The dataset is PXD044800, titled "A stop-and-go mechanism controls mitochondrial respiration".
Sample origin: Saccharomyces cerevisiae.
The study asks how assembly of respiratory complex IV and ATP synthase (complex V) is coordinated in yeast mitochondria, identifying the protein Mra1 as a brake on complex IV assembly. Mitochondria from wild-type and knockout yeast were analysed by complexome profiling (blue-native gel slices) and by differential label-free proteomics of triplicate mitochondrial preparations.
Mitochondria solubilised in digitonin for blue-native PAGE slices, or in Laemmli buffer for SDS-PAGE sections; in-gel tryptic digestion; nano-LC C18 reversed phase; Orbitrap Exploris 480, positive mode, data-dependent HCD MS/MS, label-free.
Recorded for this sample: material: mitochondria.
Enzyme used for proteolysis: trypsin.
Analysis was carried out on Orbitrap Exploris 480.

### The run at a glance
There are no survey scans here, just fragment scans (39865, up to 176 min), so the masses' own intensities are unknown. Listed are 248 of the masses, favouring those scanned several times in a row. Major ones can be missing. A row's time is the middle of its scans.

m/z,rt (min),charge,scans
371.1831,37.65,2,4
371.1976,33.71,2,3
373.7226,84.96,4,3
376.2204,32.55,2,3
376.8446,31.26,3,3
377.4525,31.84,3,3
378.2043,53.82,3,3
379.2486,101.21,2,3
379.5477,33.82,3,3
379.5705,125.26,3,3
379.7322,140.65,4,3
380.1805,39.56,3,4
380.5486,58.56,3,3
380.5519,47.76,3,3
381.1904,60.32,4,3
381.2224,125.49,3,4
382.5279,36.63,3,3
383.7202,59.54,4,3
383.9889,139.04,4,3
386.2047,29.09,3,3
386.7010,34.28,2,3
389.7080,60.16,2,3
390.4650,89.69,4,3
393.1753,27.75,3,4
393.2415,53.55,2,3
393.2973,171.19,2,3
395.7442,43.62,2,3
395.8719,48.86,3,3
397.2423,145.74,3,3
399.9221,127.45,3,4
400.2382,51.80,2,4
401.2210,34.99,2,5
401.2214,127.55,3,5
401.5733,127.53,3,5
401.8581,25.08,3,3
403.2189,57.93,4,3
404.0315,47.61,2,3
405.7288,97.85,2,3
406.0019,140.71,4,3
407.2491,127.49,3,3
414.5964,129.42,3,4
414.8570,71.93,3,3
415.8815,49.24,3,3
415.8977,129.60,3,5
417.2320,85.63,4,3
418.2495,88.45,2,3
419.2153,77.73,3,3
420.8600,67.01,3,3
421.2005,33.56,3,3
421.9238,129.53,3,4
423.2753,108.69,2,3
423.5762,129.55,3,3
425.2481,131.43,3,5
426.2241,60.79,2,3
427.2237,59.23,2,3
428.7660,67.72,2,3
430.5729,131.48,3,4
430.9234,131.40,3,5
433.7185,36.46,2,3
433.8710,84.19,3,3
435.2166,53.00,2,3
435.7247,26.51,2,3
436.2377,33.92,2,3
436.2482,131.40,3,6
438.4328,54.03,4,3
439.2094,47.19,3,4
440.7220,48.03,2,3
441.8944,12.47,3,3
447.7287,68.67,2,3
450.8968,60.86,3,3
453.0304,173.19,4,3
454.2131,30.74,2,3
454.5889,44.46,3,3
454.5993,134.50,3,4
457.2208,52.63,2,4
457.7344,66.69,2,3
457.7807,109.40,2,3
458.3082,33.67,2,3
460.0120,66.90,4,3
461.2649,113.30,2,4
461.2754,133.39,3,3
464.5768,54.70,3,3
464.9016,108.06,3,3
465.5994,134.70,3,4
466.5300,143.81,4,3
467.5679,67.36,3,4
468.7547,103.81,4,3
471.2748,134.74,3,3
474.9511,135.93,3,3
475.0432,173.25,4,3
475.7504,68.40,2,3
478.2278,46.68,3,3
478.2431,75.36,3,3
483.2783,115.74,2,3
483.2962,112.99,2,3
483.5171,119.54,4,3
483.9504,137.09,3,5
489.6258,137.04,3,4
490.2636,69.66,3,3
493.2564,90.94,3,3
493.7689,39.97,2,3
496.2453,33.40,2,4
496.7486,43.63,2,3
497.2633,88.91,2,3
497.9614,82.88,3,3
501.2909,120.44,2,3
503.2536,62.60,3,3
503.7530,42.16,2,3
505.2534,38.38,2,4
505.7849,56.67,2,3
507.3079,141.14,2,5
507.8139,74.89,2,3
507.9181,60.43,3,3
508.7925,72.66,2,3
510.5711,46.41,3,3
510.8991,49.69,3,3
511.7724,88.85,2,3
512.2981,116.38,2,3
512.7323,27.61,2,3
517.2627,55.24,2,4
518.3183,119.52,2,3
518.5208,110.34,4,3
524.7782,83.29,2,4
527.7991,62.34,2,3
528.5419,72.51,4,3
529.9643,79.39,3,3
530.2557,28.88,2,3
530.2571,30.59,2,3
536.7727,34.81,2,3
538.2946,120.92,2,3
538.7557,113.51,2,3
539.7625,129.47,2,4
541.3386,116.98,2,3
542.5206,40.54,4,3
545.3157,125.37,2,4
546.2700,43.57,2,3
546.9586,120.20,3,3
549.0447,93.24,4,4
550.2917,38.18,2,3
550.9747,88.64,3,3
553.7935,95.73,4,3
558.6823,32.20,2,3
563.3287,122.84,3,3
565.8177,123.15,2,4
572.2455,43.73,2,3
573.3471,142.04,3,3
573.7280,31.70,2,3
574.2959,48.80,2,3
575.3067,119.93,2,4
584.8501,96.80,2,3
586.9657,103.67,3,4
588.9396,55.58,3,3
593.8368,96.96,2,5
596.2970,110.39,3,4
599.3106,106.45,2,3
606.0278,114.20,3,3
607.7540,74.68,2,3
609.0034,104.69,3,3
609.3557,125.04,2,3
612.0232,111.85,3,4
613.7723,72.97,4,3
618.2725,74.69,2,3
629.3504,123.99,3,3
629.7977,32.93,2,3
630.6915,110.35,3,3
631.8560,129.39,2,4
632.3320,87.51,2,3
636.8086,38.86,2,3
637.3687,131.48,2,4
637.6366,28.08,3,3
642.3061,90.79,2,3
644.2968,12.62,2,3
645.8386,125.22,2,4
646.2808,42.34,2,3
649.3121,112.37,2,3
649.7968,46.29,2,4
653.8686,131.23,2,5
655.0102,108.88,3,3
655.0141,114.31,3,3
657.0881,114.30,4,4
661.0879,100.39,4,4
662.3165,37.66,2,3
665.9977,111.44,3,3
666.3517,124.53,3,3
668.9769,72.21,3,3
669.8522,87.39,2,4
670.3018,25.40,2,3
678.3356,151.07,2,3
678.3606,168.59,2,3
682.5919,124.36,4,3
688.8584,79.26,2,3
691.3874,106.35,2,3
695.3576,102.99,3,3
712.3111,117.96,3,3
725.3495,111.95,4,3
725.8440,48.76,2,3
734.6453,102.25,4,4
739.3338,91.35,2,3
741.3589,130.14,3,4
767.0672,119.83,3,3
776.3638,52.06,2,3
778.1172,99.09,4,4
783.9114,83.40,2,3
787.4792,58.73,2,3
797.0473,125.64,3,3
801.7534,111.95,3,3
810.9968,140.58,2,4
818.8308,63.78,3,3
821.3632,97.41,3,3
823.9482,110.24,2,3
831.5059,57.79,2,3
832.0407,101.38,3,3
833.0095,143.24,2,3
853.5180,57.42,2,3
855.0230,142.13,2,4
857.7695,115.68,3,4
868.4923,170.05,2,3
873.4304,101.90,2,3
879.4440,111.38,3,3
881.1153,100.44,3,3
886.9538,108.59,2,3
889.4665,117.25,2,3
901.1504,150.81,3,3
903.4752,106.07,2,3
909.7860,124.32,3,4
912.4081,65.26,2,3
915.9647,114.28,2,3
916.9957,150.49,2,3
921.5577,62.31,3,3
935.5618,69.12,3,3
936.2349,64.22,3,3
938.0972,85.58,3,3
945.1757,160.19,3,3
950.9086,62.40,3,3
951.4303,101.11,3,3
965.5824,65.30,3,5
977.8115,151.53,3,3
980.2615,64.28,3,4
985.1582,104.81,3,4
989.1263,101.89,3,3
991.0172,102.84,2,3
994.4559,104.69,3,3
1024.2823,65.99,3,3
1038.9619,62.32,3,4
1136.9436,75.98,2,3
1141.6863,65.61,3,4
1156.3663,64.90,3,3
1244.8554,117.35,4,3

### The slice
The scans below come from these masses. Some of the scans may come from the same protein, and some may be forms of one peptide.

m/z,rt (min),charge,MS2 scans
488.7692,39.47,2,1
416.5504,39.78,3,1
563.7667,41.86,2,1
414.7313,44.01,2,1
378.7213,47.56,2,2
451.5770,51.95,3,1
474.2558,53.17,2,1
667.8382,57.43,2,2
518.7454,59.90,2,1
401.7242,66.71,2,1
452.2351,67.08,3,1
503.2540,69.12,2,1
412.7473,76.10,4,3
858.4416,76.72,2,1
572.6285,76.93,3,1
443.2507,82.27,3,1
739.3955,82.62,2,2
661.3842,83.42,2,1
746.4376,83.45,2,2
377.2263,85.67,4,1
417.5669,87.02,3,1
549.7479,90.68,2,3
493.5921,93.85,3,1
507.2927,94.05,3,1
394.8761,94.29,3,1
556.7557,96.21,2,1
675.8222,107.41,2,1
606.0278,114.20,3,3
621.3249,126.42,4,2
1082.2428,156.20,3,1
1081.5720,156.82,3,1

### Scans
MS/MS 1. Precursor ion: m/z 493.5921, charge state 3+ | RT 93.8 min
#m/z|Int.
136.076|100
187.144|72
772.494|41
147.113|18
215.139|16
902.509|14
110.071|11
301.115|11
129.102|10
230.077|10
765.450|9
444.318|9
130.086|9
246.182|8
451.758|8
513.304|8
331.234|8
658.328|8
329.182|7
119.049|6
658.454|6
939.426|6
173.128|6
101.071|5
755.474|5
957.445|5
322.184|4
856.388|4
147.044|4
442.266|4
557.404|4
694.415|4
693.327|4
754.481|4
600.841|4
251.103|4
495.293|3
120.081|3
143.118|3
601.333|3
Hits:
  YN(+0.98)NAIHAAYTIVK [favoured]
  YNN(+0.98)AIHAAYTIVK [outside chance]
The site of the modification is ambiguous.
From: Succinate/fumarate mitochondrial transporter (SFC1, P33303)
Marked peaks for the leading candidate: y1 (147.113), y2 (246.182), y6 (694.415), y7 (765.450), y8 (902.509), y8++ (451.758), y11++ (600.841), b8 (856.388), y1-H2O (129.102), y1-NH3 (130.086), a2 (251.103), int(TI-CO) (187.144), int(TI) (215.139), int(N(+0.98)N) (230.077), int(N(+0.98)NA) (301.115), int(AIH) (322.184), imm. H (110.071), imm. Y (136.076)

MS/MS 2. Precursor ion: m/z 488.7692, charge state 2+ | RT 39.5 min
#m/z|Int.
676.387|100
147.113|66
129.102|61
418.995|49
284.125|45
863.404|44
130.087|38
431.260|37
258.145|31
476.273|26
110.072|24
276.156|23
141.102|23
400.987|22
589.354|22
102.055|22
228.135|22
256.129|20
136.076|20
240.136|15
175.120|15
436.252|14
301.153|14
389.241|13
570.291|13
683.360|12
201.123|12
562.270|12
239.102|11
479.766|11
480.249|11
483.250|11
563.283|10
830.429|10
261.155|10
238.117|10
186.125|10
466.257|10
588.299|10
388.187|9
Hits:
  DK(+57.02)SISLEK [favoured]
From: Succinate/fumarate mitochondrial transporter (SFC1, P33303), if the peptide is right
Marked peaks: y1 (147.113), y2 (276.156), y3 (389.241), y4 (476.273), y5 (589.354), y6 (676.387), y7++ (431.260), b2 (301.153), b3 (388.187), b5 (588.299), b7 (830.429), y1-H2O (129.102), y1-NH3 (130.087), y2-H2O (258.145), b2-NH3 (284.125), b4-H2O (483.250), b5-H2O (570.291), b6-H2O (683.360), precursor-H2O++ (479.766), precursor-NH3++ (480.249), int(SI) (201.123), imm. E (102.055)

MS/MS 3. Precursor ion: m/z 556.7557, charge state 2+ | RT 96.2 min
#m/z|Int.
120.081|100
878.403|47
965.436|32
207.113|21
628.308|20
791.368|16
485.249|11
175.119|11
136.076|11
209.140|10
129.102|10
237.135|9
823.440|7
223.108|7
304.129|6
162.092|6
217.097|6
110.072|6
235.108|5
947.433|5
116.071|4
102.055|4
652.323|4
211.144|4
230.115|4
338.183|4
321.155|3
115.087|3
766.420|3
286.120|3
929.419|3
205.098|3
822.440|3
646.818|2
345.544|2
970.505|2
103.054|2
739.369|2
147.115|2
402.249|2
Hits:
  FSSYE(+14.02)FYR [probable]
From: Succinate/fumarate mitochondrial transporter (SFC1, P33303)
Marked peaks: y1 (175.119), y2 (338.183), y3 (485.249), y4 (628.308), y5 (791.368), y6 (878.403), y7 (965.436), b2 (235.108), y2-NH3 (321.155), y7-H2O (947.433), b2-H2O (217.097), b3-H2O (304.129), a2 (207.113), imm. F (120.081), imm. Y (136.076)

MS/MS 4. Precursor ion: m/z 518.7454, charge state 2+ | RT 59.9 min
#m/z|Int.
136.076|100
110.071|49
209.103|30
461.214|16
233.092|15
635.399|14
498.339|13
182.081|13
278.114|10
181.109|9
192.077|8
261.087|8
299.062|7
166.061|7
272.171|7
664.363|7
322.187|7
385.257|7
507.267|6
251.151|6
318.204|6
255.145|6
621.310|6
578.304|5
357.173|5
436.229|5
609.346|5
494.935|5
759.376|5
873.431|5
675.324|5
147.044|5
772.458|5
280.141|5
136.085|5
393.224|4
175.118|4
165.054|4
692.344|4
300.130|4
Hits:
  YNNAIHAAY [secure]
From: Succinate/fumarate mitochondrial transporter (SFC1, P33303)
Marked peaks: y1 (182.081), y4 (461.214), y7 (759.376), y8 (873.431), b2 (278.114), b6++ (357.173), b2-NH3 (261.087), int(HA-CO) (181.109), int(HA) (209.103), int(IH) (251.151), int(HAA) (280.141), int(NNA) (300.130), int(AIH) (322.187), int(AIHA) (393.224), int(NAIH) (436.229), imm. H (110.071), imm. Y (136.076)

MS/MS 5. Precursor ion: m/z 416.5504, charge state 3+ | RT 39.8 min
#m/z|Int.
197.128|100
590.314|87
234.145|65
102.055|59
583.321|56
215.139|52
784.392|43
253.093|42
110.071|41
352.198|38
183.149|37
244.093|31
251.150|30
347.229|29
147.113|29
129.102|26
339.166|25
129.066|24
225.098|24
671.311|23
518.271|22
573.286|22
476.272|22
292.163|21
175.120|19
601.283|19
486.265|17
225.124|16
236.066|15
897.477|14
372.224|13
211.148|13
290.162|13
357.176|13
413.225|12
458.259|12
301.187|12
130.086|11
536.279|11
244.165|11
Hits:
  HLTPSEPNAGPK [secure]
From: Succinate/fumarate mitochondrial transporter (SFC1, P33303)
Marked peaks: y1 (147.113), y2 (244.165), y3 (301.187), y4 (372.224), y5 (486.265), y6 (583.321), y6++ (292.163), b2 (251.150), b3 (352.198), b5 (536.279), y1-H2O (129.102), y1-NH3 (130.086), b5-H2O (518.271), imm. E (102.055), imm. H (110.071)

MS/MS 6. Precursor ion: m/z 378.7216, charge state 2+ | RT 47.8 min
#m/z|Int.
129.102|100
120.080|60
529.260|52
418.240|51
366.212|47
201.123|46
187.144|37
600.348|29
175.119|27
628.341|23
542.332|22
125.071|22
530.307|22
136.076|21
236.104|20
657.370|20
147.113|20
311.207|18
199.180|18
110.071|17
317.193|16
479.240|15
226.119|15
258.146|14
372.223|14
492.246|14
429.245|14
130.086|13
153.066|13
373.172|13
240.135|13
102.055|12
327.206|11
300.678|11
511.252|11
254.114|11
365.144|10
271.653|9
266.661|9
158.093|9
Hits:
  GVS(-18.01)LTAAR [probable]
From: Succinate/fumarate mitochondrial transporter (SFC1, P33303)
Marked peaks: y1 (175.119), y3 (317.193), y4 (418.240), y6 (600.348), y6++ (300.678), b3 (226.119), y1-NH3 (158.093), a2 (129.102)

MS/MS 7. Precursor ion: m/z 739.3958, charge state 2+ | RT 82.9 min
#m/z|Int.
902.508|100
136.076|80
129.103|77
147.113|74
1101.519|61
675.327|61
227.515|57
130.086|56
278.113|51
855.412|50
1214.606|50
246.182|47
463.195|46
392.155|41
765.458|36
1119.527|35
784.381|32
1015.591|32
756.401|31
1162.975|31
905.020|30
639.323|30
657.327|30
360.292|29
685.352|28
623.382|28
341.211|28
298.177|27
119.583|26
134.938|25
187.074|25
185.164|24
Against scan 4, this peptide measures about 441.30 Da heavier. Recurring here: scan 4's b2. Moved by the same mass: that scan's y1 to 623.382 (y5 here), y4 to 902.508 (y8 here).
Hits:
  YNNAIHAAYTIVK [secure]
From: Succinate/fumarate mitochondrial transporter (SFC1, P33303)
Marked peaks: y1 (147.113), y2 (246.182), y5 (623.382), y7 (765.458), y8 (902.508), y9 (1015.591), b2 (278.113), b3 (392.155), b4 (463.195), b7 (784.381), b8 (855.412), b10 (1119.527), y1-H2O (129.103), y1-NH3 (130.086), b10-H2O (1101.519), b11-H2O (1214.606), b12-H2O++ (657.327), imm. Y (136.076)

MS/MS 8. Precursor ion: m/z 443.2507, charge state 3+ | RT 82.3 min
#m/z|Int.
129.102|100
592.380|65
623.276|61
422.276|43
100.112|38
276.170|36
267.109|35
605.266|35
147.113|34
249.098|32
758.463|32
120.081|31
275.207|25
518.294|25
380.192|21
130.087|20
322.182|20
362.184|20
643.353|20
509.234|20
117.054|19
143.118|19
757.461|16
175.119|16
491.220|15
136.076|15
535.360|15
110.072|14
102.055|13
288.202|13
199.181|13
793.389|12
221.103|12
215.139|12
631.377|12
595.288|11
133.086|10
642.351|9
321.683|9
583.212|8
Hits:
  EHLENLGIFKK [secure]
From: Succinate/fumarate mitochondrial transporter (SFC1, P33303)
Marked peaks: y1 (147.113), y2 (275.207), y3 (422.276), y4 (535.360), y5 (592.380), b2 (267.109), b3 (380.192), b4 (509.234), b5 (623.276), b7 (793.389), y1-H2O (129.102), y1-NH3 (130.087), b2-H2O (249.098), b3-H2O (362.184), b4-H2O (491.220), b5-H2O (605.266), a1 (102.055), int(FK) (276.170), imm. H (110.072), imm. F (120.081)

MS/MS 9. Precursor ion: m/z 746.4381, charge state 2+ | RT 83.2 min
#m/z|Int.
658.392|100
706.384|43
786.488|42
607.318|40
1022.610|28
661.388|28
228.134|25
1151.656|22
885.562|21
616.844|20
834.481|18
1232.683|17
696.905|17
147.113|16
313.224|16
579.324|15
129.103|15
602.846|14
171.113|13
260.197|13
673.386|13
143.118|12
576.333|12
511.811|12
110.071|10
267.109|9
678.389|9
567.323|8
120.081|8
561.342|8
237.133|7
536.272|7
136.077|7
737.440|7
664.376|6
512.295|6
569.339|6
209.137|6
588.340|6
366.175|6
Hits:
  VAGIEHVKPPGFIK [secure]
From: Succinate/fumarate mitochondrial transporter (SFC1, P33303)
Marked peaks: y1 (147.113), y2 (260.197), y5 (561.342), y6 (658.392), y7 (786.488), y8 (885.562), y9 (1022.610), y9++ (511.811), y10 (1151.656), y10++ (576.333), y12++ (661.388), y13++ (696.905), b2 (171.113), b3 (228.134), b6 (607.318), b7 (706.384), b8 (834.481), b12 (1232.683), b12++ (616.844), b13++ (673.386), y1-H2O (129.103), y10-H2O++ (567.323), b13-H2O++ (664.376), a2 (143.118), a6 (579.324), a7 (678.389), precursor-H2O++ (737.440), int(HV) (237.133), int(EH) (267.109), int(EHV) (366.175), imm. H (110.071), imm. F (120.081)

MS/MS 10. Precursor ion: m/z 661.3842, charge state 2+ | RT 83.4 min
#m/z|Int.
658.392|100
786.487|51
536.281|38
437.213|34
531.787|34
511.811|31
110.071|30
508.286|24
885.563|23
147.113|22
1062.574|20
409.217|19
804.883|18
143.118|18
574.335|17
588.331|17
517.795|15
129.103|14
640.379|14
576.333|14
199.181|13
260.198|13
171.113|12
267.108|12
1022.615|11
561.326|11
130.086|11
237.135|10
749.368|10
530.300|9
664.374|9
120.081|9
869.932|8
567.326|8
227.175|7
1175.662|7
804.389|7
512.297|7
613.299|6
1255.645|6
Compared with scan 9, this peptide measures about 170.11 Da lighter. Recurring here: scan 9's y1, y2, y6, y7, y8, y9, y9++ and y10++. Shifted by that mass, divided by the ion's charge: scan 9's b6 to 437.213 (b4 here), b7 to 536.281 (b5 here), b8 to 664.374 (b6 here), b12 to 1062.574 (b10 here), b12++ to 531.787 (b10++ here).
Hits:
  GIEHVKPPGFIK [secure]
From: Succinate/fumarate mitochondrial transporter (SFC1, P33303)
Marked peaks: y1 (147.113), y2 (260.198), y6 (658.392), y7 (786.487), y8 (885.563), y9 (1022.615), y9++ (511.811), y10++ (576.333), b2 (171.113), b4 (437.213), b5 (536.281), b6 (664.374), b10 (1062.574), b10++ (531.787), b11 (1175.662), b11++ (588.331), y1-H2O (129.103), y1-NH3 (130.086), y10-H2O++ (567.326), a2 (143.118), a4 (409.217), a5 (508.286), int(HV) (237.135), int(EH) (267.108), imm. H (110.071), imm. F (120.081)

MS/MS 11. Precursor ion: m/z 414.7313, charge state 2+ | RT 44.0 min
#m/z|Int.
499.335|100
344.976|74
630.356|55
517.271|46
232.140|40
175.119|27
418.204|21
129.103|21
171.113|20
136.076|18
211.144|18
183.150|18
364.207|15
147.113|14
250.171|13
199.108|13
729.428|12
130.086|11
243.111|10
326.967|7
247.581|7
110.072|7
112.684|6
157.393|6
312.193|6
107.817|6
Hits:
  TPLVADGR [secure]
From: ATPase expression protein 1, mitochondrial (AEP1, P32493)
Marked peaks: y1 (175.119), y2 (232.140), y4 (418.204), y5 (517.271), y6 (630.356), y7++ (364.207), b2 (199.108), b3 (312.193), a2 (171.113), int(PL-CO) (183.150), int(PL) (211.144)

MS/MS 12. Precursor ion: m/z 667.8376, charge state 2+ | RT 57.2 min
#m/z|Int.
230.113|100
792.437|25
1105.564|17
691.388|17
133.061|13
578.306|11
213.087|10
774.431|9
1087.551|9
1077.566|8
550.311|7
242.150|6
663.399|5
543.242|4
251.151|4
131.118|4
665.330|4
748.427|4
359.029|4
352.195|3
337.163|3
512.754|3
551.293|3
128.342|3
Hits:
  LQAQHLTPSEPN [secure]
From: Succinate/fumarate mitochondrial transporter (SFC1, P33303)
Marked peaks: y1 (133.061), y2 (230.113), y5 (543.242), b2 (242.150), b5 (578.306), b6 (691.388), b7 (792.437), b10 (1105.564), y2-NH3 (213.087), b7-H2O (774.431), b10-H2O (1087.551), a5 (550.311), a6 (663.399), a10 (1077.566), int(HL) (251.151), int(AQH) (337.163), int(HLT) (352.195)

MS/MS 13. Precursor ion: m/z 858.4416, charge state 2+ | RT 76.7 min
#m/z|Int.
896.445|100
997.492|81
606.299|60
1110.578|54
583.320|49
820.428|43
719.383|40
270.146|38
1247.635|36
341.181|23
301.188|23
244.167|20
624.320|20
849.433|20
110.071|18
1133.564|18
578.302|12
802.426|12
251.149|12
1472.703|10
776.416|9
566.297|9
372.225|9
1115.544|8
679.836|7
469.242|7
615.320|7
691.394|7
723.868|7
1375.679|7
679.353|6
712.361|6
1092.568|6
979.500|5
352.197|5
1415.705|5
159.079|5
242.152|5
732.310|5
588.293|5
Against scan 5, this peptide measures about 468.24 Da heavier. The peaks in common include that scan's y2, y3, y4 and y6. Moved by the same mass: that scan's b2 to 719.383 (b6 here), b3 to 820.428 (b7 here).
Hits:
  (+27.99)-LQAQHLTPSEPNAGPK [probable]
From: Succinate/fumarate mitochondrial transporter (SFC1, P33303)
Marked peaks: y2 (244.167), y3 (301.188), y4 (372.225), y6 (583.320), y7 (712.361), y9 (896.445), y10 (997.492), y11 (1110.578), y12 (1247.635), y12++ (624.320), y13 (1375.679), y14++ (723.868), b2 (270.146), b3 (341.181), b4 (469.242), b5 (606.299), b6 (719.383), b7 (820.428), b10 (1133.564), b13 (1415.705), b14 (1472.703), y6-NH3 (566.297), y11-H2O (1092.568), y12-H2O++ (615.320), y13-H2O++ (679.353), y13-NH3++ (679.836), b5-H2O (588.293), b7-H2O (802.426), b10-H2O (1115.544), a2 (242.152), a5 (578.302), precursor-H2O++ (849.433), int(HL) (251.149), int(HLT) (352.197), imm. H (110.071)

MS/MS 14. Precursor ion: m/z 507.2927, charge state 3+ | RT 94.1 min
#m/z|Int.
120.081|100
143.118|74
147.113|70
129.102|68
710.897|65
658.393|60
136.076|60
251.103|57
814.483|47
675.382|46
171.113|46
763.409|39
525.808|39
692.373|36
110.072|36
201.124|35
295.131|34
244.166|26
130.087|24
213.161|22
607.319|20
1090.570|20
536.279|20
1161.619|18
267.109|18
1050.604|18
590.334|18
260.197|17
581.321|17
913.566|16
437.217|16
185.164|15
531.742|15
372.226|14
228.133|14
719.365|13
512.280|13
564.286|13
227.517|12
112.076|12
Relative to scan 9, the neutral mass is about 27.99 Da heavier. Shared peaks include scan 9's b2, b3, b6, y1, y2 and y6. Moved by the same mass, divided by the ion's charge: scan 9's y7 to 814.483, y9 to 1050.604, y9++ to 525.808, y10++ to 590.334, y12++ to 675.382.
Hits:
  VAGIEHVK(+27.99)PPGFIK [probable]
From: Succinate/fumarate mitochondrial transporter (SFC1, P33303)
Marked peaks: y1 (147.113), y2 (260.197), y6 (658.393), y7 (814.483), y9 (1050.604), y9++ (525.808), y10++ (590.334), y12++ (675.382), y13++ (710.897), b2 (171.113), b3 (228.133), b6 (607.319), y1-H2O (129.102), y1-NH3 (130.087), y10-H2O++ (581.321), a2 (143.118), int(EH) (267.109), int(GIEH) (437.217), imm. H (110.072), imm. F (120.081)

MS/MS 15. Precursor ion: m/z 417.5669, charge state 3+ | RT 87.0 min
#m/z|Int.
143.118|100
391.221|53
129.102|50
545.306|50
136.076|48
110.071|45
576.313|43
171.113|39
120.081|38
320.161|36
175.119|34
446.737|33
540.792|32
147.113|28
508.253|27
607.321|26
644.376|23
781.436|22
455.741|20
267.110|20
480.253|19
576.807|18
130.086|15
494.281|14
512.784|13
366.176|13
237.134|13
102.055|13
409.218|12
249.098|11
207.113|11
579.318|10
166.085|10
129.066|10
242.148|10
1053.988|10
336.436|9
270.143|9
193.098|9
Compared with scan 9, this peptide measures about 241.18 Da lighter. The peaks in common include that scan's b2 and b6. Moved by the same mass, divided by the ion's charge: scan 9's y5 to 320.161 (y3 here), y7 to 545.306 (y5 here), y8 to 644.376 (y6 here), y9 to 781.436 (y7 here), y9++ to 391.221 (y7++ here).
Hits:
  VAGIEHVKPPGF [secure]
From: Succinate/fumarate mitochondrial transporter (SFC1, P33303)
Marked peaks: y1 (166.085), y3 (320.161), y5 (545.306), y6 (644.376), y7 (781.436), y7++ (391.221), y8++ (455.741), y10++ (540.792), y11++ (576.313), b2 (171.113), b6 (607.321), y8-H2O++ (446.737), a2 (143.118), int(AG) (129.066), int(HV) (237.134), int(AGI) (242.148), int(EH-H2O) (249.098), int(EH) (267.110), int(EHV) (366.176), imm. E (102.055), imm. H (110.071), imm. F (120.081)

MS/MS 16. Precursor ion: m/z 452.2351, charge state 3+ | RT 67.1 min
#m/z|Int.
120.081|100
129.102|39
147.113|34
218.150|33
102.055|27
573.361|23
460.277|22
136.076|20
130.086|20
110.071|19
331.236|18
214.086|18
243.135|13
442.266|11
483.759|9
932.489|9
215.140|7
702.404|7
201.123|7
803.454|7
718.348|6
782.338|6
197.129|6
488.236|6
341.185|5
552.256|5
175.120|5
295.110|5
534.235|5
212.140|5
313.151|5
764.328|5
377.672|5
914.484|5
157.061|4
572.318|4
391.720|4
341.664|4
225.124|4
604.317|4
Hits:
  FM(+15.99)KETELELAK [secure]
From: UPF0674 endoplasmic reticulum membrane protein YNR021W (YNR021W, P53723)
Marked peaks: y1 (147.113), y2 (218.150), y3 (331.236), y4 (460.277), y5 (573.361), y6 (702.404), y7 (803.454), y8 (932.489), y10++ (604.317), b2 (295.110), b4 (552.256), b6 (782.338), y1-H2O (129.102), y1-NH3 (130.086), y2-NH3 (201.123), y4-H2O (442.266), y8-H2O (914.484), y10-CH4SO++ (572.318), b4-H2O (534.235), b6-H2O (764.328), int(EL-CO) (215.140), int(EL-H2O) (225.124), int(EL) (243.135), int(KETE) (488.236), imm. E (102.055), imm. F (120.081)

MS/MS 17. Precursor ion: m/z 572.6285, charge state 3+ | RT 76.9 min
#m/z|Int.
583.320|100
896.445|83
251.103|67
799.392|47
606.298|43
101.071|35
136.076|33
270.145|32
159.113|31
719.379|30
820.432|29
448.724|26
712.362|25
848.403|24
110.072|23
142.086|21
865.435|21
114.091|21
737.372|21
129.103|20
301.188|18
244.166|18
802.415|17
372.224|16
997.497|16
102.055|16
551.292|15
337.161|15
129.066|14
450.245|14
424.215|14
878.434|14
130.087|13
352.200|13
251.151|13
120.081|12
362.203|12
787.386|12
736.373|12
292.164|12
Same neutral mass as scan 13, in a different charge state and at about the same time. The peaks in common include that scan's b7, y2, y3, y4, y6, y7, y9 and y10.
Hits:
  (+27.99)-LQAQHLTPSEPNAGPK [probable]
From: Succinate/fumarate mitochondrial transporter (SFC1, P33303)
Marked peaks: y2 (244.166), y3 (301.188), y4 (372.224), y6 (583.320), y6++ (292.164), y7 (712.362), y8 (799.392), y9 (896.445), y9++ (448.724), y10 (997.497), b1 (142.086), b2 (270.145), b5 (606.298), b6 (719.379), b7 (820.432), y1-H2O (129.103), y1-NH3 (130.087), y9-H2O (878.434), b7-H2O (802.415), b8-H2O++ (450.245), a1 (114.091), int(AG) (129.066), int(HL) (251.151), int(AQH) (337.161), int(HLT) (352.200), imm. Q (101.071), imm. E (102.055), imm. H (110.072)

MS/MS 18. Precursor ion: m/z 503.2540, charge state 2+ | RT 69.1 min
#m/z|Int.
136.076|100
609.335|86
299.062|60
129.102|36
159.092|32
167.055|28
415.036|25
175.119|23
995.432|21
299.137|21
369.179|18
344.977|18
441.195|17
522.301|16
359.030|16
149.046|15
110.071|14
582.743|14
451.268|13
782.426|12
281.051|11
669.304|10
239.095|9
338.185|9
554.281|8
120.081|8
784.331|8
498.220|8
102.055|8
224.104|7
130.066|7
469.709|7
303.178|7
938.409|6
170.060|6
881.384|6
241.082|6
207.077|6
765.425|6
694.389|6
Hits:
  EE(-18.01)GVSALYR [uncertain]
  E(-18.01)EGVSALYR [uncertain]
The site of the modification is ambiguous.
From: Succinate/fumarate mitochondrial transporter (SFC1, P33303)
Marked peaks for the leading candidate: y1 (175.119), y2 (338.185), y3 (451.268), y4 (522.301), y5 (609.335), y7 (765.425), b2 (241.082), a1 (102.055), imm. Y (136.076)

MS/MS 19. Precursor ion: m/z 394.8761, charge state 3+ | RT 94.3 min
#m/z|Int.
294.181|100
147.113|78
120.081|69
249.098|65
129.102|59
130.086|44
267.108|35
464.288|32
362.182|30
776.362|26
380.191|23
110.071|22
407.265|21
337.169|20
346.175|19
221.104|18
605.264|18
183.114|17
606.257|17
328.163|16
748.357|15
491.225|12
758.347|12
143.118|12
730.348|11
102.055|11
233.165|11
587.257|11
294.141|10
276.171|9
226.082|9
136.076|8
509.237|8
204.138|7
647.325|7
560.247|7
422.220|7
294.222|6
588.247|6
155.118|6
Relative to scan 8, this peptide measures about 145.12 Da lighter. The peaks in common include scan 8's b2, b3, b4 and y1.
Hits:
  EHLEN(-17.03)LGIFK [favoured]
From: Succinate/fumarate mitochondrial transporter (SFC1, P33303), if the peptide is right
Marked peaks: y1 (147.113), y2 (294.181), y3 (407.265), y3++ (204.138), y4 (464.288), b2 (267.108), b3 (380.191), b4 (509.237), b5 (606.257), b7 (776.362), y1-H2O (129.102), y1-NH3 (130.086), y2-H2O (276.171), b2-H2O (249.098), b3-H2O (362.182), b4-H2O (491.225), b5-H2O (588.247), b7-H2O (758.347), a1 (102.055), imm. H (110.071), imm. F (120.081)

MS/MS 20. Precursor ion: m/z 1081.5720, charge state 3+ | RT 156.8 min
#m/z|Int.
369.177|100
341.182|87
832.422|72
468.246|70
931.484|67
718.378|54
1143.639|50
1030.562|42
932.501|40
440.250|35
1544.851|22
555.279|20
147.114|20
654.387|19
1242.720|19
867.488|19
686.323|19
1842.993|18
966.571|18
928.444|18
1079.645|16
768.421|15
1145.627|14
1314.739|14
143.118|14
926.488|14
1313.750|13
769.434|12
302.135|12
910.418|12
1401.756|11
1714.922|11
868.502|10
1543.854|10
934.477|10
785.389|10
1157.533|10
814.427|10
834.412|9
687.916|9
Hits:
  (-18.01)-ESGIVSTGNTFVAGVGAGITEAVLVVNPM(+15.99)EVVK [outside chance]
From: Succinate/fumarate mitochondrial transporter (SFC1, P33303), if the peptide is right
Marked peaks: y1 (147.114), y6 (718.378), y7 (832.422), y8 (931.484), y9 (1030.562), y10 (1143.639), y11 (1242.720), y12 (1313.750), y14 (1543.854), b4 (369.177), b5 (468.246), b6 (555.279), b10 (928.444), y6-CH4SO (654.387), y7-CH4SO (768.421), y7-H2O (814.427), y10-CH4SO (1079.645), b10-H2O (910.418), b12-NH3 (1157.533), a4 (341.182), a5 (440.250), int(TEA) (302.135)

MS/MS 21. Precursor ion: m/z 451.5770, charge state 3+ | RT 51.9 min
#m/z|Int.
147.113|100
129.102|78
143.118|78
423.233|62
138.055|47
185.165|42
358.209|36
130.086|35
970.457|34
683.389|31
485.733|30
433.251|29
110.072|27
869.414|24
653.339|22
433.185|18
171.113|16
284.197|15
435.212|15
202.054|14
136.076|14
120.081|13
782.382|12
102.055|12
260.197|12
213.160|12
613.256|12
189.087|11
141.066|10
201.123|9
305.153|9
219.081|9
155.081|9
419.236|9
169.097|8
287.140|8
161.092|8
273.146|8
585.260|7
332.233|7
Hits:
  GILVTSESAHPNK [secure]
From: UPF0674 endoplasmic reticulum membrane protein YNR021W (YNR021W, P53723)
Marked peaks: y1 (147.113), y3 (358.209), y6 (653.339), y7 (782.382), y8 (869.414), y8++ (435.212), y9 (970.457), y9++ (485.733), b2 (171.113), b3 (284.197), y1-H2O (129.102), y1-NH3 (130.086), a2 (143.118), int(TS-CO) (161.092), int(LV-CO) (185.165), int(TS) (189.087), int(VT) (201.123), int(LV) (213.160), imm. E (102.055), imm. H (110.072)

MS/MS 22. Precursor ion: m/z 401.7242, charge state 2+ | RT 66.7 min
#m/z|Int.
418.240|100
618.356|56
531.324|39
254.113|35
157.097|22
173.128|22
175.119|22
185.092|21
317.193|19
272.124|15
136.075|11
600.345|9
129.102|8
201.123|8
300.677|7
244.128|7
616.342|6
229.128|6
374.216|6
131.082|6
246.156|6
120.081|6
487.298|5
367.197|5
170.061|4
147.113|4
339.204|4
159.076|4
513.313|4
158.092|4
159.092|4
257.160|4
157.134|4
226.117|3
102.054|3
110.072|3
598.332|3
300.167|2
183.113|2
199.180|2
Against scan 6, this peptide measures about 46.01 Da heavier. Recurring here: scan 6's y1, y3 and y4. Shifted by that mass: scan 6's b3 to 272.124.
Hits:
  (+27.99)-GVSLTAAR [probable]
From: Succinate/fumarate mitochondrial transporter (SFC1, P33303)
Marked peaks: y1 (175.119), y2 (246.156), y3 (317.193), y4 (418.240), y5 (531.324), y6 (618.356), b2 (185.092), b3 (272.124), y1-NH3 (158.092), y2-NH3 (229.128), y3-NH3 (300.167), y5-H2O (513.313), y5-H2O++ (257.160), y6-H2O (600.345), y6-H2O++ (300.677), b3-H2O (254.113), b4-H2O (367.197), a2 (157.097), a3 (244.128), int(SL-CO) (173.128), int(SL-H2O) (183.113), int(SL) (201.123)

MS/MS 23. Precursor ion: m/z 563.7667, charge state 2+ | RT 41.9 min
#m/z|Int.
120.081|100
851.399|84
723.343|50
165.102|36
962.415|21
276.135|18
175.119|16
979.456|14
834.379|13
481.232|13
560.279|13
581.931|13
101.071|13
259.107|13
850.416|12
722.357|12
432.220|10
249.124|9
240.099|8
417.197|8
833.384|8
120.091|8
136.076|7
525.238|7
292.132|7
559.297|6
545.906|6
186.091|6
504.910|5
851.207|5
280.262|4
Hits:
  FQQYQQQ(+0.98)R [uncertain]
  FQQYQQ(+0.98)QR [uncertain]
The site of the modification is ambiguous.
From: Rhomboid protein 1, mitochondrial (PCP1, P53259)
Marked peaks for the leading candidate: y1 (175.119), y3 (432.220), y4 (560.279), y5 (723.343), y6 (851.399), y7 (979.456), b2 (276.135), y6-NH3 (834.379), b2-NH3 (259.107), imm. Q (101.071), imm. F (120.081), imm. Y (136.076)

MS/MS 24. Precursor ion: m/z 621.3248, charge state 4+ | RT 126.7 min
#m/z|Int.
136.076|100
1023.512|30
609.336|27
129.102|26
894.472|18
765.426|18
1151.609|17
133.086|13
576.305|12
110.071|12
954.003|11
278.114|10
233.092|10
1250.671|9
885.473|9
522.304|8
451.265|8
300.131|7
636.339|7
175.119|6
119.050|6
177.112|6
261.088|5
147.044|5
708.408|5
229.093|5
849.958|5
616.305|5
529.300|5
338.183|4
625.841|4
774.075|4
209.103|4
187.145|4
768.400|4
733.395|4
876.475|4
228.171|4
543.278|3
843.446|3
Compared with scan 7, this peptide measures about 1004.49 Da heavier. Shared peaks include scan 7's b2. Moved by the same mass: scan 7's y1 to 1151.609 (y10 here), y2 to 1250.671 (y11 here).
Hits:
  YNNAIHAAYTIVKEEGVSALYR [secure]
From: Succinate/fumarate mitochondrial transporter (SFC1, P33303)
Marked peaks: y1 (175.119), y2 (338.183), y3 (451.265), y4 (522.304), y5 (609.336), y6 (708.408), y7 (765.426), y8 (894.472), y9 (1023.512), y10 (1151.609), y10++ (576.305), y11 (1250.671), y11++ (625.841), y15++ (849.958), y16++ (885.473), y17++ (954.003), y17+++ (636.339), b2 (278.114), b2-NH3 (261.088), int(HA) (209.103), int(VK) (228.171), int(NN) (229.093), int(NNA) (300.131), imm. H (110.071), imm. Y (136.076)

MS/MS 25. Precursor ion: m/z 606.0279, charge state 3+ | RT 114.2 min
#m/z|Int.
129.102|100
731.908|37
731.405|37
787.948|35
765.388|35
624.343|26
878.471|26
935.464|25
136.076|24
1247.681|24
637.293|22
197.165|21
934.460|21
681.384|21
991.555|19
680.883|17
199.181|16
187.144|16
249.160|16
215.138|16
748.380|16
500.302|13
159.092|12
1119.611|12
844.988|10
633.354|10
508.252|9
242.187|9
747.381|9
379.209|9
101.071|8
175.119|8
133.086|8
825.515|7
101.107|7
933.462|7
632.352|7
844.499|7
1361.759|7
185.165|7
Hits:
  KIITIGAQLLKEEGFR [secure]
From: Succinate/fumarate mitochondrial transporter (SFC1, P33303)
Marked peaks: y1 (175.119), y3 (379.209), y4 (508.252), y5 (637.293), y6 (765.388), y7 (878.471), y8 (991.555), y9 (1119.611), y11 (1247.681), y11++ (624.343), y12++ (680.883), y13++ (731.405), y14++ (787.948), y15++ (844.499), b2 (242.187), b8 (825.515), y6-H2O (747.381), a1 (101.107), int(IT-CO) (187.144), int(IT) (215.138), imm. Q (101.071), y12++ isotope (681.384), y13++ isotope (731.908)

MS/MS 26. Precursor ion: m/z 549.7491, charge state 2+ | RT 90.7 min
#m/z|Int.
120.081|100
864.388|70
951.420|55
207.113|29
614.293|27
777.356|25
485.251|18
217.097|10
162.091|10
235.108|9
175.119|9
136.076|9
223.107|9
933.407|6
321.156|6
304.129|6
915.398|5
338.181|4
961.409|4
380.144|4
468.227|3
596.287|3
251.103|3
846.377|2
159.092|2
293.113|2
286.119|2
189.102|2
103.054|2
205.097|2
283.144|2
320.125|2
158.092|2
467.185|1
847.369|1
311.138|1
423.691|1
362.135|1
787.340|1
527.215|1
Relative to scan 3, the neutral mass is about 14.01 Da lighter. The peaks in common include scan 3's b2, y1, y2 and y3. Shifted by that mass: that scan's y4 to 614.293, y5 to 777.356, y6 to 864.388, y7 to 951.420.
Hits:
  FSSYEFYR [secure]
From: Succinate/fumarate mitochondrial transporter (SFC1, P33303)
Marked peaks: y1 (175.119), y2 (338.181), y3 (485.251), y4 (614.293), y5 (777.356), y6 (864.388), y7 (951.420), b2 (235.108), y1-NH3 (158.092), y2-NH3 (321.156), y3-NH3 (468.227), y4-H2O (596.287), y6-H2O (846.377), y6-NH3 (847.369), y6-H2O++ (423.691), y7-H2O (933.407), b2-H2O (217.097), b3-H2O (304.129), a2 (207.113), int(SY-CO) (223.107), int(SY) (251.103), int(FY-CO) (283.144), int(YE) (293.113), int(FY) (311.138), int(SYE-H2O) (362.135), int(SYE) (380.144), int(SYEF) (527.215), imm. F (120.081), imm. Y (136.076)

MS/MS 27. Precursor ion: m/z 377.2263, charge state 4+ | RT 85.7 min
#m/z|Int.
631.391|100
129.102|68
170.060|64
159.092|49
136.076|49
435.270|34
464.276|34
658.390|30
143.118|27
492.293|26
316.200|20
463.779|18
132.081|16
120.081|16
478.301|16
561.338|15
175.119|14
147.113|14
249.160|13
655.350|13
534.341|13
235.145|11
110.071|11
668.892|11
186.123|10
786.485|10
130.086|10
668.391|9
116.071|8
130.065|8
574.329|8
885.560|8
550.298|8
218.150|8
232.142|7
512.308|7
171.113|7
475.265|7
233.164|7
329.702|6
Hits:
  VAGIE(+14.02)HVKPPGFIK [outside chance]
From: Succinate/fumarate mitochondrial transporter (SFC1, P33303), if the peptide is right
Marked peaks: y1 (147.113), y5 (561.338), y6 (658.390), y6++ (329.702), y7 (786.485), y8 (885.560), y12++ (668.391), b2 (171.113), y1-H2O (129.102), y1-NH3 (130.086), y10-H2O++ (574.329), b9-H2O++ (464.276), a2 (143.118), imm. H (110.071), imm. F (120.081), y12++ isotope (668.892)

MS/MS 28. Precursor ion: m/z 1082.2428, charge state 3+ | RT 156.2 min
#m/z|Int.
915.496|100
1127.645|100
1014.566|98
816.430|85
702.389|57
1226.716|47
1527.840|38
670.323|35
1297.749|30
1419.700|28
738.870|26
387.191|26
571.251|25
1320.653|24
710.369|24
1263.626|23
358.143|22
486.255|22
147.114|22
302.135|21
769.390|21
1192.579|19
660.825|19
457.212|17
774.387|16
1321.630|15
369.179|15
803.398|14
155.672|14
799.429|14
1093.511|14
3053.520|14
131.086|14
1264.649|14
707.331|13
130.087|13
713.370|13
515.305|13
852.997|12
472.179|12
Hits:
  ESGIVSTGNTFVAGVGAGITEAVLVVNPMEVVK [secure]
From: Succinate/fumarate mitochondrial transporter (SFC1, P33303)
Marked peaks: y1 (147.114), y6 (702.389), y7 (816.430), y8 (915.496), y9 (1014.566), y10 (1127.645), y11 (1226.716), y12 (1297.749), y14 (1527.840), b4 (387.191), b5 (486.255), b11 (1093.511), b12 (1192.579), b13 (1263.626), b14 (1320.653), b15 (1419.700), y1-NH3 (130.087), b4-H2O (369.179), int(TEA) (302.135), int(PME) (358.143), int(PMEV) (457.212)

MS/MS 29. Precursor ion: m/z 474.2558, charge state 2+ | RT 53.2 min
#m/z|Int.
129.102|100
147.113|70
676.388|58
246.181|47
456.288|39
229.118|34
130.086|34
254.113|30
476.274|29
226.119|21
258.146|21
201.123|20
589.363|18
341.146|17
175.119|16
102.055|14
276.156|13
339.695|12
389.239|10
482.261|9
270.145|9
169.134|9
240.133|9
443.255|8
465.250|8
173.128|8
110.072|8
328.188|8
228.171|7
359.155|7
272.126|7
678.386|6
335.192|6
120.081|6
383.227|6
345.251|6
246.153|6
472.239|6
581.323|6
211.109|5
Hits:
  (+27.99)-DKSISLEK [probable]
From: Succinate/fumarate mitochondrial transporter (SFC1, P33303)
Marked peaks: y1 (147.113), y2 (276.156), y3 (389.239), y4 (476.274), y5 (589.363), y6 (676.388), b2 (272.126), b3 (359.155), b4 (472.239), y1-H2O (129.102), y1-NH3 (130.086), y2-H2O (258.146), b2-H2O (254.113), b3-H2O (341.146), precursor-H2O++ (465.250), int(SI-CO) (173.128), int(SI) (201.123), imm. E (102.055)

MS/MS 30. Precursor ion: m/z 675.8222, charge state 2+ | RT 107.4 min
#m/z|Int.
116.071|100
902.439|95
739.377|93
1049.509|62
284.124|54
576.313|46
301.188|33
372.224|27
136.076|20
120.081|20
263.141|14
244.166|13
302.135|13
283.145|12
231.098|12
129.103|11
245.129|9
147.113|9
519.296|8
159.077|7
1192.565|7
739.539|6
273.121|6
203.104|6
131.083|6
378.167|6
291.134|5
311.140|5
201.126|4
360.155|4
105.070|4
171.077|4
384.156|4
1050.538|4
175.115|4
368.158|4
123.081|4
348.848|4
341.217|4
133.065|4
Hits: no reliable match

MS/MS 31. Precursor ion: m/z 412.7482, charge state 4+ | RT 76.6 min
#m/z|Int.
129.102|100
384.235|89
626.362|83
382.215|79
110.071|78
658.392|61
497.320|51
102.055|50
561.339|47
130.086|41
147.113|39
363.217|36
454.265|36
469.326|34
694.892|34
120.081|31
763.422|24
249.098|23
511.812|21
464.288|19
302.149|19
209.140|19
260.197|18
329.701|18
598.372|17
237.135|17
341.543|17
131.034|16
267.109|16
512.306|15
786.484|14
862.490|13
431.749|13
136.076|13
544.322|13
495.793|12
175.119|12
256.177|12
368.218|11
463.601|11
Compared with scan 9, the neutral mass is about 156.10 Da heavier. Shared peaks include that scan's y1, y2, y5, y6, y7 and y9++. Shifted by that mass, divided by the ion's charge: that scan's b3 to 384.235 (b4 here), b6 to 763.422 (b7 here), b7 to 862.490 (b8 here), b12++ to 694.892 (b13++ here).
Hits:
  RVAGIEHVKPPGFIK [secure]
From: Succinate/fumarate mitochondrial transporter (SFC1, P33303)
Marked peaks: y1 (147.113), y2 (260.197), y4 (464.288), y5 (561.339), y6 (658.392), y6++ (329.701), y7 (786.484), y9++ (511.812), y9+++ (341.543), b2 (256.177), b4 (384.235), b5 (497.320), b6 (626.362), b7 (763.422), b7++ (382.215), b8 (862.490), b8++ (431.749), b9++ (495.793), b10++ (544.322), b10+++ (363.217), b13++ (694.892), b13+++ (463.601), y1-H2O (129.102), y1-NH3 (130.086), b2-NH3++ (120.081), a5 (469.326), int(HV-CO) (209.140), int(HV) (237.135), int(EH-H2O) (249.098), int(EH) (267.109), int(PGF) (302.149), imm. E (102.055), imm. H (110.071)

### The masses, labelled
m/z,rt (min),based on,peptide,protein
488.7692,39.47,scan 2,DK(+57.02)SISLEK (uncertain),"SFC1, if the peptide is right"
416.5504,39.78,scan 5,HLTPSEPNAGPK,SFC1
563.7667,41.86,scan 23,FQQYQQQ(+0.98)R (site uncertain),PCP1
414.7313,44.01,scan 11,TPLVADGR,AEP1
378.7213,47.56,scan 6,GVS(-18.01)LTAAR,SFC1
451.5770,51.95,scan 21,GILVTSESAHPNK,YNR021W
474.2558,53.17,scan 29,(+27.99)-DKSISLEK,SFC1
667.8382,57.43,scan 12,LQAQHLTPSEPN,SFC1
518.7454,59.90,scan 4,YNNAIHAAY,SFC1
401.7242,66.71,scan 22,(+27.99)-GVSLTAAR,SFC1
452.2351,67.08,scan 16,FM(+15.99)KETELELAK,YNR021W
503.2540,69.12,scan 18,EE(-18.01)GVSALYR (site uncertain),SFC1
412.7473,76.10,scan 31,RVAGIEHVKPPGFIK,SFC1
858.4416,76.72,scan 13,(+27.99)-LQAQHLTPSEPNAGPK,SFC1
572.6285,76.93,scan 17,(+27.99)-LQAQHLTPSEPNAGPK,SFC1
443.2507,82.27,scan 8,EHLENLGIFKK,SFC1
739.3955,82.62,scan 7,YNNAIHAAYTIVK,SFC1
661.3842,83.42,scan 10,GIEHVKPPGFIK,SFC1
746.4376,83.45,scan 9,VAGIEHVKPPGFIK,SFC1
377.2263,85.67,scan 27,VAGIE(+14.02)HVKPPGFIK (only a guess),"SFC1, if the peptide is right"
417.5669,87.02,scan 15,VAGIEHVKPPGF,SFC1
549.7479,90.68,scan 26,FSSYEFYR,SFC1
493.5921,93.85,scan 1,YN(+0.98)NAIHAAYTIVK (site uncertain),SFC1
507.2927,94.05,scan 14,VAGIEHVK(+27.99)PPGFIK,SFC1
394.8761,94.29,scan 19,EHLEN(-17.03)LGIFK (uncertain),"SFC1, if the peptide is right"
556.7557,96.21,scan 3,FSSYE(+14.02)FYR,SFC1
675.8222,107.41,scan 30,unknown,-
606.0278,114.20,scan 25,KIITIGAQLLKEEGFR,SFC1
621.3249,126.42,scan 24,YNNAIHAAYTIVKEEGVSALYR,SFC1
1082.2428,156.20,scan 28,ESGIVSTGNTFVAGVGAGITEAVLVVNPMEVVK,SFC1
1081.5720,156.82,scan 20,(-18.01)-ESGIVSTGNTFVAGVGAGITEAVLVVNPM(+15.99)EVVK (only a guess),"SFC1, if the peptide is right"

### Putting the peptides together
- Scans 1, 3, 4, 5, 6, 7, 8, 9, 10, 12, 13, 14, 15, 17, 18, 22, 24, 25, 26, 28, 29 and 31: 17 peptides of Succinate/fumarate mitochondrial transporter (SFC1, P33303). These scans cover residues 43-57, 90-97, 104-136, 139-184, 245-252, 258-273 and 302-312 of its 322 residues. Scans 2, 19, 20 and 27 may belong here too.
- Scans 16 and 21: 2 peptides of UPF0674 endoplasmic reticulum membrane protein YNR021W (YNR021W, P53723). These scans cover residues 170-182 and 350-360 of its 404 residues.